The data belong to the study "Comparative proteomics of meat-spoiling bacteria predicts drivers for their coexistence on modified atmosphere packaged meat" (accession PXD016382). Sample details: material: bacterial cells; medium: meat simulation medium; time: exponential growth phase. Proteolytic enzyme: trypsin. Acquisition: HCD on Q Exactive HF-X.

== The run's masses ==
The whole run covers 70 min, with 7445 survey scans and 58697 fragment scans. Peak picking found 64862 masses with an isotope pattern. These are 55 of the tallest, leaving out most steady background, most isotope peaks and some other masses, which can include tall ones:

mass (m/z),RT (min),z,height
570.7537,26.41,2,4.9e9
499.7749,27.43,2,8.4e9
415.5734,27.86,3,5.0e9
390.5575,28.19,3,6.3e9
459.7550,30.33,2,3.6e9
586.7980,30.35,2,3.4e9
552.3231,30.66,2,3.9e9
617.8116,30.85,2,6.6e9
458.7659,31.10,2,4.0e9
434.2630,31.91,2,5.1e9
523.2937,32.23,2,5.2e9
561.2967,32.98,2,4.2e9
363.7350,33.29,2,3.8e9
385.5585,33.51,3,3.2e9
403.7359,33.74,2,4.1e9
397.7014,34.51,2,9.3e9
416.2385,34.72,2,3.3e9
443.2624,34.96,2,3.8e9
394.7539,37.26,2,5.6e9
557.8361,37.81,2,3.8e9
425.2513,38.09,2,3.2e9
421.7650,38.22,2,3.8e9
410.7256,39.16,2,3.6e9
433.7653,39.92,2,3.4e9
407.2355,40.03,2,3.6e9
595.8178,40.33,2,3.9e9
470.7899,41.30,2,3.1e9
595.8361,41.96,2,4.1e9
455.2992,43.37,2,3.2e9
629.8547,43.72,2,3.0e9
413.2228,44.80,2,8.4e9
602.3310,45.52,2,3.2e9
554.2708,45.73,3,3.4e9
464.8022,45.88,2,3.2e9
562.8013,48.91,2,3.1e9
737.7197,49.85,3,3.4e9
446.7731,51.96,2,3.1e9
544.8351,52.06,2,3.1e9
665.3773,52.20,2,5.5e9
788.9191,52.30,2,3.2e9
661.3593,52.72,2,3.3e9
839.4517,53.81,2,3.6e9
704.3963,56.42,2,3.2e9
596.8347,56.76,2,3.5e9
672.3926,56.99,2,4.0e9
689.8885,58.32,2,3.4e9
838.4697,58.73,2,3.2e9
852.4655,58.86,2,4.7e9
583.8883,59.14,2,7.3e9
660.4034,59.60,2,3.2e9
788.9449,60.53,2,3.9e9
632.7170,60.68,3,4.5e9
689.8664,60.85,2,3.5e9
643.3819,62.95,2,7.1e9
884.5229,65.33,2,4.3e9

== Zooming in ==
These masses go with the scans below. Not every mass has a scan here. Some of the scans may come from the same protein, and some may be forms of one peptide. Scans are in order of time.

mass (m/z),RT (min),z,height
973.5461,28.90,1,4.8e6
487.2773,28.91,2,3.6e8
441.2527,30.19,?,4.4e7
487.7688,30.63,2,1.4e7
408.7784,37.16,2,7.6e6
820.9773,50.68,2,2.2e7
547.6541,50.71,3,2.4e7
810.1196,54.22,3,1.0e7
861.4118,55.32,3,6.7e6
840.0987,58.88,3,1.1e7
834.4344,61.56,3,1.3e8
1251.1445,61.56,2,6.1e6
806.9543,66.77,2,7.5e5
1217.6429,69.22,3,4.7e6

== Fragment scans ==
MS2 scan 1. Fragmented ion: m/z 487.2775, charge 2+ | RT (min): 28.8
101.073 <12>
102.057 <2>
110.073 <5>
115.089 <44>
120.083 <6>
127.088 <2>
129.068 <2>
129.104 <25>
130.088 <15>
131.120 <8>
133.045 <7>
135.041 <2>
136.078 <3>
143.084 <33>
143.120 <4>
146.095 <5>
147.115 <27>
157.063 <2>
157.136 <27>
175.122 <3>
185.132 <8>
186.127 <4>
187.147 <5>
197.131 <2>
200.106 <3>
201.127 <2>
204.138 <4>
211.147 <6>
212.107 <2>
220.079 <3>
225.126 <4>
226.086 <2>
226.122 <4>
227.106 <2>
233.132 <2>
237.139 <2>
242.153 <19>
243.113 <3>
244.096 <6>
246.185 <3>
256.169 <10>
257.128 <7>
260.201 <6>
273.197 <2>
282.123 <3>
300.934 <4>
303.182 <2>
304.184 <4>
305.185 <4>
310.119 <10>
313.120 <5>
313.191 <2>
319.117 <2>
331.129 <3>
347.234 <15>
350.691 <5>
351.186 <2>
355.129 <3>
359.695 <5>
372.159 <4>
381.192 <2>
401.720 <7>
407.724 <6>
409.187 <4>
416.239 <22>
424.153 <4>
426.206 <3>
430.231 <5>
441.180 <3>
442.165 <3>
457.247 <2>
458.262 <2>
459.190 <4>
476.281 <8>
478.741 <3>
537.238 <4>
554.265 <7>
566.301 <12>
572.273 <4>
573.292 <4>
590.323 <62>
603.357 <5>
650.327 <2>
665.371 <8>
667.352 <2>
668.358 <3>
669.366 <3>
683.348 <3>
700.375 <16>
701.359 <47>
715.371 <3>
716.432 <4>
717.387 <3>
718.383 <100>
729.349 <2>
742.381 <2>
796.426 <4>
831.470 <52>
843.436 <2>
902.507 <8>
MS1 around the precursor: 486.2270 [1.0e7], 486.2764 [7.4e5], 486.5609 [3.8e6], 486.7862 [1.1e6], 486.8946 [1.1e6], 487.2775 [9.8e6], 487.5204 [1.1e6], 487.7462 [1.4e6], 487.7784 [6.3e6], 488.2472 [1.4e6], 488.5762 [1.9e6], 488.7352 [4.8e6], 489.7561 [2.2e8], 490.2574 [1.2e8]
Fragment assignments:
147.115 y1
260.201 y2
347.234 y3
476.281 y4
590.323 y5
718.383 y6
359.695 y6(2+)
831.470 y7
416.239 y7(2+)
902.507 y8
143.084 b2
256.169 b3
129.104 y1-H2O
130.088 y1-NH3
573.292 y5-NH3
700.375 y6-H2O
701.359 y6-NH3
350.691 y6-H2O(2+)
351.186 y6-NH3(2+)
407.724 y7-NH3(2+)
115.089 a2
157.136 int(AI-CO)
185.132 int(AI)
201.127 int(SI)
226.086 int(NE-H2O)
242.153 int(IQ)
243.113 int(QN)
244.096 int(NE)
313.120 int(NES-H2O)
313.191 int(AIQ)
331.129 int(NES)
372.159 int(QNE)
459.190 int(QNES)
101.073 Imm-Q
102.057 Imm-E
ID: AAIQNESIK (high)
From: GatB/YqeY domain-containing protein (yqeY, A0A1D2LUX2)

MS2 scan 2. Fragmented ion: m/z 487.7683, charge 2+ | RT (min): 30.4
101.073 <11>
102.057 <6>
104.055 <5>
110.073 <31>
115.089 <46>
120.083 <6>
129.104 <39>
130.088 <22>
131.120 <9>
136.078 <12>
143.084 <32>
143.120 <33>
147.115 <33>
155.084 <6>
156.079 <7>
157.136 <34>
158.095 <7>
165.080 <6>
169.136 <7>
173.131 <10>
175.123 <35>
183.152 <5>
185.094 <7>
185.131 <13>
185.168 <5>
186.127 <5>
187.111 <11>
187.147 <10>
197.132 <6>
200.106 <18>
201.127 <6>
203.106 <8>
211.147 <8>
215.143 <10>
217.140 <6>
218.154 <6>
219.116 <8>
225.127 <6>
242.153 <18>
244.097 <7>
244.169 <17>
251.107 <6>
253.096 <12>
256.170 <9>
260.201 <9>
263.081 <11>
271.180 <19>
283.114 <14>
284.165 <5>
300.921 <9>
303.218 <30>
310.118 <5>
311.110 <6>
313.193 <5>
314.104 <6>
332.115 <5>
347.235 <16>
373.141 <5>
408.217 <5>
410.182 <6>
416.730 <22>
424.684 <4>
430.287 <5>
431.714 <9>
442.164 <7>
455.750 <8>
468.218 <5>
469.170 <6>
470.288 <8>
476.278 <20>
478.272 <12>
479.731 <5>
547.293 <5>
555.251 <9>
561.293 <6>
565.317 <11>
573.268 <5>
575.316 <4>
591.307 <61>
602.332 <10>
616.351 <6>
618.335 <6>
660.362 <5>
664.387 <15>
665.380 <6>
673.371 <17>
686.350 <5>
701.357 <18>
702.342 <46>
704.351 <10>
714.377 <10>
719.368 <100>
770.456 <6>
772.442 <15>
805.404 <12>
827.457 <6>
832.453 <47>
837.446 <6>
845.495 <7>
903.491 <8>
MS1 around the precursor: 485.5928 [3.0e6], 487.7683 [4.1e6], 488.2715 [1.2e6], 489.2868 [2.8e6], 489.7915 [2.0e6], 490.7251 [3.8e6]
Compared with scan 1, this peptide measures about 0.98 Da heavier. The peaks in common include that scan's b2, b3, y1, y2, y3 and y4. Moved by the same mass, divided by the ion's charge: that scan's y5 to 591.307, y6 to 719.368, y7 to 832.453, y7(2+) to 416.730, y8 to 903.491.
Fragment assignments:
147.115 y1
260.201 y2
347.235 y3
476.278 y4
591.307 y5
719.368 y6
832.453 y7
416.730 y7(2+)
903.491 y8
143.084 b2
256.170 b3
129.104 y1-H2O
130.088 y1-NH3
701.357 y6-H2O
702.342 y6-NH3
408.217 y7-NH3(2+)
115.089 a2
313.193 int(AIQ)
314.104 int(N(deam)ES-H2O)
332.115 int(N(deam)ES)
373.141 int(QN(deam)E)
101.073 Imm-Q
102.057 Imm-E
ID: AAIQN(deam)ESIK (high)
From: GatB/YqeY domain-containing protein (yqeY, A0A1D2LUX2)

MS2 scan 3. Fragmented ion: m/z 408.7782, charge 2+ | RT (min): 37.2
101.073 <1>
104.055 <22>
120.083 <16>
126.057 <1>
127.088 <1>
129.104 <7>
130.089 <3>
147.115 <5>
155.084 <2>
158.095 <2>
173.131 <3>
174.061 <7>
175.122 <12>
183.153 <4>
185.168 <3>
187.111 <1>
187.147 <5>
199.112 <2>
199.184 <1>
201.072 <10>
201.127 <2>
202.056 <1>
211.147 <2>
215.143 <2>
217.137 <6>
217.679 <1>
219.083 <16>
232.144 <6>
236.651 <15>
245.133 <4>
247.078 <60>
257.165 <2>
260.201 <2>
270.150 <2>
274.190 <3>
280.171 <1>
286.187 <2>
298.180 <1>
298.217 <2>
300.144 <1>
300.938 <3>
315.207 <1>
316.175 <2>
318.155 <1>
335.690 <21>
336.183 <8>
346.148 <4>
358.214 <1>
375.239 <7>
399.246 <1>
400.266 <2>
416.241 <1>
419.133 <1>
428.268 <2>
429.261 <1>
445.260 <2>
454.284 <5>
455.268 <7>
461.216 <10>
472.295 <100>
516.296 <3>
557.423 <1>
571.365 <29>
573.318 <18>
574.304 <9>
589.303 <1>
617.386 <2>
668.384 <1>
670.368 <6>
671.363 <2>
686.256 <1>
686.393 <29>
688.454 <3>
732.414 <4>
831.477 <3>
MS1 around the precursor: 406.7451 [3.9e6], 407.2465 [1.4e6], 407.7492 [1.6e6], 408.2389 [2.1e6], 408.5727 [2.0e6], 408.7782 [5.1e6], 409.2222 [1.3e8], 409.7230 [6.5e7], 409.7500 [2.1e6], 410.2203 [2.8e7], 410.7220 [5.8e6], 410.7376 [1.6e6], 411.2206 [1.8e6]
Fragment assignments:
147.115 y1
260.201 y2
688.454 y6
130.089 y1-NH3
232.144 a2
400.266 prec-NH3(2+)
104.055 Imm-M
ID: KMLAIIK (medium) / MIAKILK (very low)
The evidence is split between these peptides.
From: Class I SAM-dependent methyltransferase (BTBSAS_10280, A0A1D2LXR1), if the peptide is right

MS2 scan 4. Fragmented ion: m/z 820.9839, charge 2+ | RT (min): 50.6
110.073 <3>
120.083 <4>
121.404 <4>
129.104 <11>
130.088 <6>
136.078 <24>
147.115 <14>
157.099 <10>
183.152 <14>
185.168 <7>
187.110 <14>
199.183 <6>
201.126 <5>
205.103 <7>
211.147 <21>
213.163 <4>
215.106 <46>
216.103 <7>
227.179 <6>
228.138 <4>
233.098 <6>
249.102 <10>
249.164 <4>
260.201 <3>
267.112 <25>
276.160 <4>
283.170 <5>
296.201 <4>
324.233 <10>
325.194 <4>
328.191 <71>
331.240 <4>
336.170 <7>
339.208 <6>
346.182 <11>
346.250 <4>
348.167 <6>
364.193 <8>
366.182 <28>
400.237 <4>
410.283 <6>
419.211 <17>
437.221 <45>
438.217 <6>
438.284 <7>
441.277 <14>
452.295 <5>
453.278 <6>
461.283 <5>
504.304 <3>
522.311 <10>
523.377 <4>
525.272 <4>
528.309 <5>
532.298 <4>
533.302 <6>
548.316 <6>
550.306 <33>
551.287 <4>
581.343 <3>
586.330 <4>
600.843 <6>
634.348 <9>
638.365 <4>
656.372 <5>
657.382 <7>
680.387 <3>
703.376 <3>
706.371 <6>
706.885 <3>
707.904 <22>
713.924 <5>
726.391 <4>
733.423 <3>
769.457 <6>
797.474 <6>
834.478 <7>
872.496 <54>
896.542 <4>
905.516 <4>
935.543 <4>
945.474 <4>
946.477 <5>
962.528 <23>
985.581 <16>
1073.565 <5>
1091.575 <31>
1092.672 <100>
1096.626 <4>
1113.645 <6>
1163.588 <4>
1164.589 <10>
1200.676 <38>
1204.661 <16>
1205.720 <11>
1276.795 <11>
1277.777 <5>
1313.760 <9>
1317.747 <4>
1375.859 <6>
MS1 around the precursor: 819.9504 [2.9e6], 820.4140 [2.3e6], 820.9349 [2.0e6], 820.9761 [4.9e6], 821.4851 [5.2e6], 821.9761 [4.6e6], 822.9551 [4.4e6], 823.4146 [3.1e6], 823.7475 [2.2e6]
Fragment assignments:
147.115 y1
346.250 y3
461.283 y4
872.496 y8
985.581 y9
1113.645 y10
1200.676 y11
600.843 y11(2+)
1313.760 y12
657.382 y12(2+)
713.924 y13(2+)
215.106 b2
328.191 b3
441.277 b4
528.309 b5
656.372 b6
769.457 b7
129.104 y1-H2O
130.088 y1-NH3
1096.626 y10-NH3
548.316 y10-H2O(2+)
638.365 b6-H2O
187.110 a2
339.208 int(QLP)
ID: DVLISQLPNLSDAKK (fairly high)
From: Class I SAM-dependent methyltransferase (BTBSAS_10280, A0A1D2LXR1)
Another precursor seems to contribute: VGAPLIEGATVTGTVEK/2 at m/z 821.47, with b2 157.099, b3 228.138, y2 276.160, b4 325.194, y5 533.302, y6 634.348, y7 733.423, y10 962.528, y11 1091.575, y12 1204.661, y13 1317.747

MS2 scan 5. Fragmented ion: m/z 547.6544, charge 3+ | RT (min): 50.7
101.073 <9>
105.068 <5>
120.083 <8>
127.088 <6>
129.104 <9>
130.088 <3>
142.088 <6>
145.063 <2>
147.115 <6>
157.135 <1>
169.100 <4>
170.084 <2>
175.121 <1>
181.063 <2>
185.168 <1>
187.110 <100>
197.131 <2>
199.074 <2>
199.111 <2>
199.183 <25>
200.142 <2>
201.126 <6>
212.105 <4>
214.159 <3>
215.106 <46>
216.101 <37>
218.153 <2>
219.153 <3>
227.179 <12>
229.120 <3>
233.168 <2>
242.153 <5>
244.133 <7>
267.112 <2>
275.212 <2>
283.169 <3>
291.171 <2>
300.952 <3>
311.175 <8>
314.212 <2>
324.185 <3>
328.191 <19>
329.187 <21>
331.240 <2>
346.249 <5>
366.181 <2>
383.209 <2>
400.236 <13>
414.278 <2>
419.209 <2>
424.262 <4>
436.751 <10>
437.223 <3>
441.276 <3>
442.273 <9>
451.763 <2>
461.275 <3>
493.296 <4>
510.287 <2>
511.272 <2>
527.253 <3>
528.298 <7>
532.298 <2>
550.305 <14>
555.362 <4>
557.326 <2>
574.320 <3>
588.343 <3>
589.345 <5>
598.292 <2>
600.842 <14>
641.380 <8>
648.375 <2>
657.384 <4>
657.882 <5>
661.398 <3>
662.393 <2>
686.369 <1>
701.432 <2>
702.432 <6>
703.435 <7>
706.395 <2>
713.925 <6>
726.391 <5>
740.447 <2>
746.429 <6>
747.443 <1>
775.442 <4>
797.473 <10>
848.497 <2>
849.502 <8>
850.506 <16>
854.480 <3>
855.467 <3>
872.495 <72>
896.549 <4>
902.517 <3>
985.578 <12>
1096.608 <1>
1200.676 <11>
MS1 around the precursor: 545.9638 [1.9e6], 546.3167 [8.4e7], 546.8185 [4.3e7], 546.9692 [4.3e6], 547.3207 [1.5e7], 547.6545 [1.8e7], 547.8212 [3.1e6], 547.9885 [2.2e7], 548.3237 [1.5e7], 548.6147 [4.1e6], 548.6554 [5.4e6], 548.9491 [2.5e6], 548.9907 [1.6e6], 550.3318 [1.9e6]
Same neutral mass as scan 4, at another charge and at about the same time. Shared peaks include scan 4's y3, y4, y8, y9, y11, y11(2+), y12(2+) and y13(2+).
Fragment assignments:
147.115 y1
275.212 y2
346.249 y3
461.275 y4
661.398 y6
775.442 y7
872.495 y8
436.751 y8(2+)
985.578 y9
493.296 y9(2+)
557.326 y10(2+)
1200.676 y11
600.842 y11(2+)
657.384 y12(2+)
713.925 y13(2+)
215.106 b2
328.191 b3
441.276 b4
129.104 y1-H2O
130.088 y1-NH3
854.480 y8-H2O
855.467 y8-NH3
1096.608 y10-NH3
648.375 y12-H2O(2+)
848.497 b8-H2O
187.110 a2
199.183 int(LI-CO)
200.142 int(AK)
201.126 int(IS)
212.105 int(PN)
214.159 int(QL-CO)
216.101 int(SQ)
227.179 int(LI)
242.153 int(QL)
311.175 int(ISQ-H2O)
314.212 int(LIS)
329.187 int(ISQ)
442.273 int(LISQ)
527.253 int(PNLSD)
598.292 int(PNLSDA)
101.073 Imm-Q
657.882 y12(2+)+i
ID: DVLISQLPNLSDAKK (high)
From: Class I SAM-dependent methyltransferase (BTBSAS_10280, A0A1D2LXR1)

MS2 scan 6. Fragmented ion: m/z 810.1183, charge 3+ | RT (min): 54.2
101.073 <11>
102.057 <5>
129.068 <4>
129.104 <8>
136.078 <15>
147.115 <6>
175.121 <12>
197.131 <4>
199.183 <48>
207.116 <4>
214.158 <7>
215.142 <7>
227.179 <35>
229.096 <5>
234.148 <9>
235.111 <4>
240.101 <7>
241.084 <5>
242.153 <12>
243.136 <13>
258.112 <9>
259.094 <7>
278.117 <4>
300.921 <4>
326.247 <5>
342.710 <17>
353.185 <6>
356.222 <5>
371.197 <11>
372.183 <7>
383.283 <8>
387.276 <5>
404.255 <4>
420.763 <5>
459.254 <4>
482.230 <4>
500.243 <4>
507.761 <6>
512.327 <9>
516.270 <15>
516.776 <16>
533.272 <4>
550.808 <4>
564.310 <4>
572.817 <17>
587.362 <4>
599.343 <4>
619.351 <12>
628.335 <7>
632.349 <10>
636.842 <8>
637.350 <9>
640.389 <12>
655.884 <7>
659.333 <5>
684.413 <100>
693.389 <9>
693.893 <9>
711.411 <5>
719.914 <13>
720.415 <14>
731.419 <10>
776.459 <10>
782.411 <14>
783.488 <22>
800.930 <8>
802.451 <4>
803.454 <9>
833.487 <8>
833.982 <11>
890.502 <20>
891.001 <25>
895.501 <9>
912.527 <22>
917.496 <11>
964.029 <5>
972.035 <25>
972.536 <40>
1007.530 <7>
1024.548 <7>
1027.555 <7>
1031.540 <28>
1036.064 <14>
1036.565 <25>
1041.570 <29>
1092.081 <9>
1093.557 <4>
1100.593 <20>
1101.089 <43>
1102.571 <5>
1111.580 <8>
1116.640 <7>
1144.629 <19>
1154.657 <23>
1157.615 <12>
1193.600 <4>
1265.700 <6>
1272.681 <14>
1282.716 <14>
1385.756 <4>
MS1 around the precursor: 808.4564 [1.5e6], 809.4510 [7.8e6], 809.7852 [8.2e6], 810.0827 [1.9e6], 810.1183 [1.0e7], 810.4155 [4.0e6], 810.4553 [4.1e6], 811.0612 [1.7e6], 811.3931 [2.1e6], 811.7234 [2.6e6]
Fragment assignments:
175.121 y1
420.763 y7(2+)
599.343 y10(2+)
655.884 y11(2+)
719.914 y12(2+)
776.459 y13(2+)
833.487 y14(2+)
890.502 y15(2+)
972.035 y16(2+)
1036.064 y17(2+)
1100.593 y18(2+)
227.179 b2
356.222 b3
1027.555 y17-NH3(2+)
1092.081 y18-NH3(2+)
199.183 a2
803.454 prec-H2O(3+)
353.185 int(LEQ-H2O)
371.197 int(LEQ)
372.183 int(LEE)
500.243 int(QLEE)
101.073 Imm-Q
102.057 Imm-E
136.078 Imm-Y
720.415 y12(2+)+i
833.982 y14(2+)+i
891.001 y15(2+)+i
972.536 y16(2+)+i
1036.565 y17(2+)+i
1101.089 y18(2+)+i
ID: LLEQYNNIQLEEVPAEVIRR as its M+2 isotope (medium) / LLEQYN(deam)NIQLEEVPAEVIRR as its M+1 isotope (very low) / LLEQ(deam)YNNIQLEEVPAEVIRR as its M+1 isotope (very low) / LLEQYNN(deam)IQLEEVPAEVIRR as its M+1 isotope (very low)
Either deamidation, or the instrument picked a heavier isotope.
From: Class I SAM-dependent methyltransferase (BTBSAS_10280, A0A1D2LXR1)

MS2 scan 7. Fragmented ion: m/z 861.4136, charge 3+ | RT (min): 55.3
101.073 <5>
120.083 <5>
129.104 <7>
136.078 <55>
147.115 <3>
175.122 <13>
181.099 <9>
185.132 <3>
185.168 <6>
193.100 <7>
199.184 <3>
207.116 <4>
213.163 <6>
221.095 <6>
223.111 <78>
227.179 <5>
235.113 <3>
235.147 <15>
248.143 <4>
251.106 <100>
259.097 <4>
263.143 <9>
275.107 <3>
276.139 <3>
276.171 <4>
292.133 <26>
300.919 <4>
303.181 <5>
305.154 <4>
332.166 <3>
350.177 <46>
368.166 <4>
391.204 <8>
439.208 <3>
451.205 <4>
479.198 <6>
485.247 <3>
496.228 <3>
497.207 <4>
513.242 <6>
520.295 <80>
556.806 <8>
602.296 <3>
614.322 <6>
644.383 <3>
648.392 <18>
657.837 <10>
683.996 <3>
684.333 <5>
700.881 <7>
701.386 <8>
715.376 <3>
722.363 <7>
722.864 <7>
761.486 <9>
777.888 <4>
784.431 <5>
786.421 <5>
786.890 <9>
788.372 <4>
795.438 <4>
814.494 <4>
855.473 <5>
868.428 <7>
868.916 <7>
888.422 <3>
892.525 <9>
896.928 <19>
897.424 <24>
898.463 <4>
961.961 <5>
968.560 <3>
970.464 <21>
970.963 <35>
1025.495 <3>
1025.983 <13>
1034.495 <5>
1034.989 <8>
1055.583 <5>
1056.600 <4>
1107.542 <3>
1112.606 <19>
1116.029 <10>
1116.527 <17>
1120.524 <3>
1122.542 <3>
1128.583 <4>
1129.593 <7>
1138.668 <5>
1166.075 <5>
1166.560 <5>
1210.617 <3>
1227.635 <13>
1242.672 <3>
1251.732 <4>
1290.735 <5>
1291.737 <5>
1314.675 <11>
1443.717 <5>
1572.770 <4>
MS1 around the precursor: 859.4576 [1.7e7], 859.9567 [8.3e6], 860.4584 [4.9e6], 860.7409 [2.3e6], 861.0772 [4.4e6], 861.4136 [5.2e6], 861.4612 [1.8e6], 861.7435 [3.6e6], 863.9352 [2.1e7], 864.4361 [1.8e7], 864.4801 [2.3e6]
Fragment assignments:
175.122 y1
276.171 y2
520.295 y4
648.392 y5
1166.560 y19(2+)
251.106 b2
350.177 b3
513.242 b4
788.372 b6
332.166 b3-H2O
223.111 a2
485.247 a4
193.100 int(GY-CO)
221.095 int(GY)
235.147 int(YV-CO)
248.143 int(QF-CO)
259.097 int(EE)
263.143 int(YV)
276.139 int(QF)
292.133 int(YQ)
368.166 int(FGY)
391.204 int(VYQ)
439.208 int(YQF)
496.228 int(YQFG)
497.207 int(FGYE)
101.073 Imm-Q
120.083 Imm-F
136.078 Imm-Y
ID: SYVYQFGYEESTGYM(ox)LKPFTR (low)

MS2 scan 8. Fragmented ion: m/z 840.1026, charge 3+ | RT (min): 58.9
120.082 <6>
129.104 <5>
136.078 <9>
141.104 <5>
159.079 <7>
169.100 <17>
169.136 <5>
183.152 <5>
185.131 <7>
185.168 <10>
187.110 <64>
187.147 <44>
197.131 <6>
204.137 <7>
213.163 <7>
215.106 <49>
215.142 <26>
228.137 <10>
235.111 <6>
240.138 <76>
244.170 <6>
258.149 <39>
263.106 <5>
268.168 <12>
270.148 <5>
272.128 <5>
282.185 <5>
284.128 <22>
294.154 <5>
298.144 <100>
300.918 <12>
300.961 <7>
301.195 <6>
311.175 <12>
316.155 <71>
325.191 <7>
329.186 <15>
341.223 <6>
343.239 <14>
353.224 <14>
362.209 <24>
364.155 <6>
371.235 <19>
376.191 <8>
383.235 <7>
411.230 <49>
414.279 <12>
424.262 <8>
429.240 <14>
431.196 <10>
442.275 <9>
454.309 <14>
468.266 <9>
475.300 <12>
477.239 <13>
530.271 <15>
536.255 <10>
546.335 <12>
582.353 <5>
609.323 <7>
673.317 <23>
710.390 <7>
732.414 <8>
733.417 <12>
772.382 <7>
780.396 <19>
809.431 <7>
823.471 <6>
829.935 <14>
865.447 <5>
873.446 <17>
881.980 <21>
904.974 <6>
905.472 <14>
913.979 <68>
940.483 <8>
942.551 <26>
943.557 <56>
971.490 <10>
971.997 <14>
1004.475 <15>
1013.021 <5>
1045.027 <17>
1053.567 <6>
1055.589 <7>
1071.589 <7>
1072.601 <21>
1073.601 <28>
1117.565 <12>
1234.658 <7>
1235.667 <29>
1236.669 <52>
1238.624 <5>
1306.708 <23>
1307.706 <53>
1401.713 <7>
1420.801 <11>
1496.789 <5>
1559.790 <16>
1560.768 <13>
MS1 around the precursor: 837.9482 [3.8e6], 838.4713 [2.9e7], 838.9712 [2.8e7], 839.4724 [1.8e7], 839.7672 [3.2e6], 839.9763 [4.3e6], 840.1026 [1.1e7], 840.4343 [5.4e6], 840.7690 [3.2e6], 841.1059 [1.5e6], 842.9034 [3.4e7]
Fragment assignments:
294.154 y2
536.255 y4
673.317 y5
772.382 y6
873.446 y7
1004.475 y8
1117.565 y9
1401.713 y12
1559.790 y14
780.396 y14(2+)
829.935 y15(2+)
865.447 y16(2+)
913.979 y17(2+)
971.490 y18(2+)
1045.027 y19(2+)
215.106 b2
316.155 b3
429.240 b4
129.104 y1-H2O
609.323 y5-CH4SO
809.431 y7-CH4SO
1053.567 y9-CH4SO
881.980 y17-CH4SO(2+)
904.974 y17-H2O(2+)
905.472 y17-NH3(2+)
1013.021 y19-CH4SO(2+)
298.144 b3-H2O
411.230 b4-H2O
940.483 b9-H2O
1496.789 b15-NH3
187.110 a2
228.137 int(AVG)
240.138 int(VGT-H2O)
258.149 int(VGT)
268.168 int(PAV)
284.128 int(DPA)
325.191 int(PAVG)
329.186 int(AVGT)
341.223 int(NLL)
376.191 int(IFD)
431.196 int(FDPA)
477.239 int(TIFD)
120.082 Imm-F
971.997 y18(2+)+i
ID: DVTIFDPAVGTGNLLMTVHNQM(ox)K as its M+1 isotope (high)
From: Class I SAM-dependent methyltransferase (BTBSAS_10280, A0A1D2LXR1)

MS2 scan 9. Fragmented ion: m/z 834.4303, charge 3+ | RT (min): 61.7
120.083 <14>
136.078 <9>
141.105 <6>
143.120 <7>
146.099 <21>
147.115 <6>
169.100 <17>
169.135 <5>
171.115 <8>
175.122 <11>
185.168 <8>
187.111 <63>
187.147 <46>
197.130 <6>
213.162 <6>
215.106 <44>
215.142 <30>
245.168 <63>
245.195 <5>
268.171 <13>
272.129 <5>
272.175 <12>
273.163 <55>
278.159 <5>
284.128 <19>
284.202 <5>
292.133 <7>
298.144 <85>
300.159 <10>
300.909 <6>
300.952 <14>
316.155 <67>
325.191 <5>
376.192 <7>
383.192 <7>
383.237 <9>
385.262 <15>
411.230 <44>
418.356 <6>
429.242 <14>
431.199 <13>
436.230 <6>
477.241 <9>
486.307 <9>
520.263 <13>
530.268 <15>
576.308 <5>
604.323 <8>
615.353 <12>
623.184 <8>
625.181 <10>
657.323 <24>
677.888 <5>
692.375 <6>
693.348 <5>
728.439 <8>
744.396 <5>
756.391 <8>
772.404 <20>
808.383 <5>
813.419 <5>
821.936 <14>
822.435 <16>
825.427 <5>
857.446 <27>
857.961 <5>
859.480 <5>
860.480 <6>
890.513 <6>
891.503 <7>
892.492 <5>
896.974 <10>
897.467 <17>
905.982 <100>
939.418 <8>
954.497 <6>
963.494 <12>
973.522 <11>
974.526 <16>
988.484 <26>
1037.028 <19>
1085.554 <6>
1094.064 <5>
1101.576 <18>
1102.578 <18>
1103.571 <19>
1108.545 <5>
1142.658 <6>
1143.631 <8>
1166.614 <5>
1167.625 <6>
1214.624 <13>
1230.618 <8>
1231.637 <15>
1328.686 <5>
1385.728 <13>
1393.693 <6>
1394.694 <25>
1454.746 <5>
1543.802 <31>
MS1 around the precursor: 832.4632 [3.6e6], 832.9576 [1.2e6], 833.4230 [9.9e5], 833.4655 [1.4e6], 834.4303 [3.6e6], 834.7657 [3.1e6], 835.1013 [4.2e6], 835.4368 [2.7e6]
Fragment assignments:
147.115 y1
278.159 y2
520.263 y4
657.323 y5
756.391 y6
857.446 y7
988.484 y8
1101.576 y9
1328.686 y11
1385.728 y12
1543.802 y14
772.404 y14(2+)
821.936 y15(2+)
905.982 y17(2+)
963.494 y18(2+)
1037.028 y19(2+)
215.106 b2
316.155 b3
429.242 b4
576.308 b5
813.419 y15-NH3(2+)
896.974 y17-H2O(2+)
897.467 y17-NH3(2+)
954.497 y18-H2O(2+)
298.144 b3-H2O
411.230 b4-H2O
1103.571 b21-H2O(2+)
187.111 a2
141.105 int(PA-CO)
143.120 int(AV-CO)
169.100 int(PA)
171.115 int(AV)
187.147 int(TI-CO)
197.130 int(TI-H2O)
215.142 int(TI)
268.171 int(PAV)
284.128 int(DPA)
325.191 int(PAVG)
376.192 int(IFD)
431.199 int(FDPA)
477.241 int(TIFD)
120.083 Imm-F
822.435 y15(2+)+i
1102.578 y9+i
ID: DVTIFDPAVGTGNLLMTVHNQMK (fairly high)
From: Class I SAM-dependent methyltransferase (BTBSAS_10280, A0A1D2LXR1)

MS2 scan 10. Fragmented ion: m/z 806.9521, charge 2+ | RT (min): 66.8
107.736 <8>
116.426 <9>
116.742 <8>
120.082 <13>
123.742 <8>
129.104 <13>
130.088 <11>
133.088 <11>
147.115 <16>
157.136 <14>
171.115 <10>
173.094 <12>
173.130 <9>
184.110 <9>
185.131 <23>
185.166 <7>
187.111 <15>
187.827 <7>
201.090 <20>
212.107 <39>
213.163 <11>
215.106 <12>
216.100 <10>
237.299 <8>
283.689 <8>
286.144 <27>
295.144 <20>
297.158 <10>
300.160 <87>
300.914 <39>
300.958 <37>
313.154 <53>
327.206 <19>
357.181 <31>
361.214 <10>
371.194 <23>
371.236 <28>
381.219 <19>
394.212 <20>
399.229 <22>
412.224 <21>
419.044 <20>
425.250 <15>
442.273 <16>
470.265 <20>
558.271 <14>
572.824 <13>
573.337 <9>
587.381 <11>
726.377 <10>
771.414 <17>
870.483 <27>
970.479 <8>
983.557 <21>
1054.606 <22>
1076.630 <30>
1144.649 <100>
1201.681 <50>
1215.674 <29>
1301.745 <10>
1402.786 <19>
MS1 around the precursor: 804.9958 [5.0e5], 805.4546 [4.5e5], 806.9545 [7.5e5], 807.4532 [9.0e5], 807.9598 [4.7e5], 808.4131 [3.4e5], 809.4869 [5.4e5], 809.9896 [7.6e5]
Fragment assignments:
147.115 y1
381.219 y3
771.414 y6
870.483 y7
1054.606 y9
1201.681 y10
212.107 b2
313.154 b3
412.224 b4
129.104 y1-H2O
130.088 y1-NH3
295.144 b3-H2O
394.212 b4-H2O
184.110 a2
327.206 int(LVN)
120.082 Imm-F
ID: PNTVFALVNYISFK (high)
From: Alpha-1-antiproteinase (SERPINA1, P34955, Bos taurus), a common contaminant

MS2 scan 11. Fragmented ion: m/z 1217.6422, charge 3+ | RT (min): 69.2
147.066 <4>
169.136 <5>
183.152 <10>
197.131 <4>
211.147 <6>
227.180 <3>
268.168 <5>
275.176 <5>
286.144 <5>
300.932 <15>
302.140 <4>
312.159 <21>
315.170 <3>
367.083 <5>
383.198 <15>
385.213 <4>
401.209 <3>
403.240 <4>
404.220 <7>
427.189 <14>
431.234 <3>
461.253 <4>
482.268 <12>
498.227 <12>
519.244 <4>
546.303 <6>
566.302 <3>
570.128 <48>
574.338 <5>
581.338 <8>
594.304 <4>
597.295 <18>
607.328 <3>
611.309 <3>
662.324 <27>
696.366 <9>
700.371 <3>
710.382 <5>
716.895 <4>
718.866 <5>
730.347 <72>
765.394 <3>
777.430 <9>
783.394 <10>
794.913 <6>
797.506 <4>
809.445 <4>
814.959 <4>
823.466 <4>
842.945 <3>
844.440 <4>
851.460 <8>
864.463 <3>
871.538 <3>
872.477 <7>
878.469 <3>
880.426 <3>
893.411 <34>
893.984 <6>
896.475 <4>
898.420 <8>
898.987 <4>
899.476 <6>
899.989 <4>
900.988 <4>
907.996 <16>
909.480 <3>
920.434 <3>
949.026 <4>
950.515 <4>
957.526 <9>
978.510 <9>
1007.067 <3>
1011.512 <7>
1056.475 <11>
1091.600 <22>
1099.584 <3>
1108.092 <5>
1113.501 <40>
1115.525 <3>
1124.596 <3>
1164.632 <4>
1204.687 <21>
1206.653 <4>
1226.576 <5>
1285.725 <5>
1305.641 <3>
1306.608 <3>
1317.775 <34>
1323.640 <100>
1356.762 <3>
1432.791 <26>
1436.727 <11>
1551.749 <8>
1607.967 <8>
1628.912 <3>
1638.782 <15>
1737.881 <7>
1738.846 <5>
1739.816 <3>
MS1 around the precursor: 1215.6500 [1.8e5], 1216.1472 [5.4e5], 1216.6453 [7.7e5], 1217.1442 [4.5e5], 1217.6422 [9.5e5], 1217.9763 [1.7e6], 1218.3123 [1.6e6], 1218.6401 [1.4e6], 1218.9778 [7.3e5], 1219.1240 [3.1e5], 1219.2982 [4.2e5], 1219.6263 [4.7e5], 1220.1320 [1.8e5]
Fragment assignments:
275.176 y3
404.220 y4
519.244 y5
730.347 y7
893.411 y8
1056.475 y9
1113.501 y10
1226.576 y11
1323.640 y12
662.324 y12(2+)
1436.727 y13
718.866 y13(2+)
1551.749 y14
1638.782 y15
1737.881 y16
227.180 b2
607.328 b5
777.430 b7
864.463 b8
978.510 b9
1091.600 b10
546.303 b10(2+)
1204.687 b11
1317.775 b12
1432.791 b13
716.895 b13(2+)
1628.912 b15
814.959 b15(2+)
872.477 b16(2+)
907.996 b17(2+)
957.526 b18(2+)
1007.067 b19(2+)
1108.092 b21(2+)
1164.632 b22(2+)
1305.641 y12-H2O
1306.608 y12-NH3
898.987 b17-H2O(2+)
899.476 b17-NH3(2+)
949.026 b18-NH3(2+)
1099.584 b21-NH3(2+)
950.515 a9
169.136 int(PV-CO)
183.152 int(LP-CO)
197.131 int(PV)
211.147 int(LP)
268.168 int(PIG)
286.144 int(DGL)
302.140 int(VSD)
312.159 int(DPV)
315.170 int(LSN)
383.198 int(PVDA)
385.213 int(VDAV)
401.209 int(VVSD)
427.189 int(DPVD)
431.234 int(PIGY)
482.268 int(PVDAV)
581.338 int(PVDAVV)
ID: LIHQDGLSNLLIDPVDAVVSDLPIGYYPNDEGAK (high)
From: Class I SAM-dependent methyltransferase (BTBSAS_10280, A0A1D2LXR1)

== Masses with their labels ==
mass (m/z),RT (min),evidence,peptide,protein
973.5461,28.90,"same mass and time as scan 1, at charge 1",AAIQNESIK,yqeY
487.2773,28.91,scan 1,AAIQNESIK,yqeY
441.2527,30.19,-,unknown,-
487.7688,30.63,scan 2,AAIQN(deam)ESIK,yqeY
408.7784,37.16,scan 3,KMLAIIK (uncertain),"Class I SAM-dependent methyltransferase (A0A1D2LXR1), if the peptide is right"
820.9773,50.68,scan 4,DVLISQLPNLSDAKK,Class I SAM-dependent methyltransferase (A0A1D2LXR1)
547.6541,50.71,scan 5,DVLISQLPNLSDAKK,Class I SAM-dependent methyltransferase (A0A1D2LXR1)
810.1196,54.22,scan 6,LLEQYNNIQLEEVPAEVIRR as its M+2 isotope (uncertain),Class I SAM-dependent methyltransferase (A0A1D2LXR1)
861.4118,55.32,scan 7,SYVYQFGYEESTGYM(ox)LKPFTR (only a guess),-
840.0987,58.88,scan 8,DVTIFDPAVGTGNLLMTVHNQM(ox)K as its M+1 isotope,Class I SAM-dependent methyltransferase (A0A1D2LXR1)
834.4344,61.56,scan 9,DVTIFDPAVGTGNLLMTVHNQMK,Class I SAM-dependent methyltransferase (A0A1D2LXR1)
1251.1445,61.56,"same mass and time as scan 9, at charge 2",DVTIFDPAVGTGNLLMTVHNQMK,Class I SAM-dependent methyltransferase (A0A1D2LXR1)
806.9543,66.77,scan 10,PNTVFALVNYISFK,"SERPINA1 of Bos taurus, a contaminant"
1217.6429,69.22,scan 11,LIHQDGLSNLLIDPVDAVVSDLPIGYYPNDEGAK,Class I SAM-dependent methyltransferase (A0A1D2LXR1)

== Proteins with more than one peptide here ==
- Scans 4, 5, 6, 8, 9 and 11: 4 peptides of Class I SAM-dependent methyltransferase (BTBSAS_10280, A0A1D2LXR1). These scans cover residues 58-77, 120-142, 175-208 and 301-315 of its 330 residues. Scan 3 may belong here too.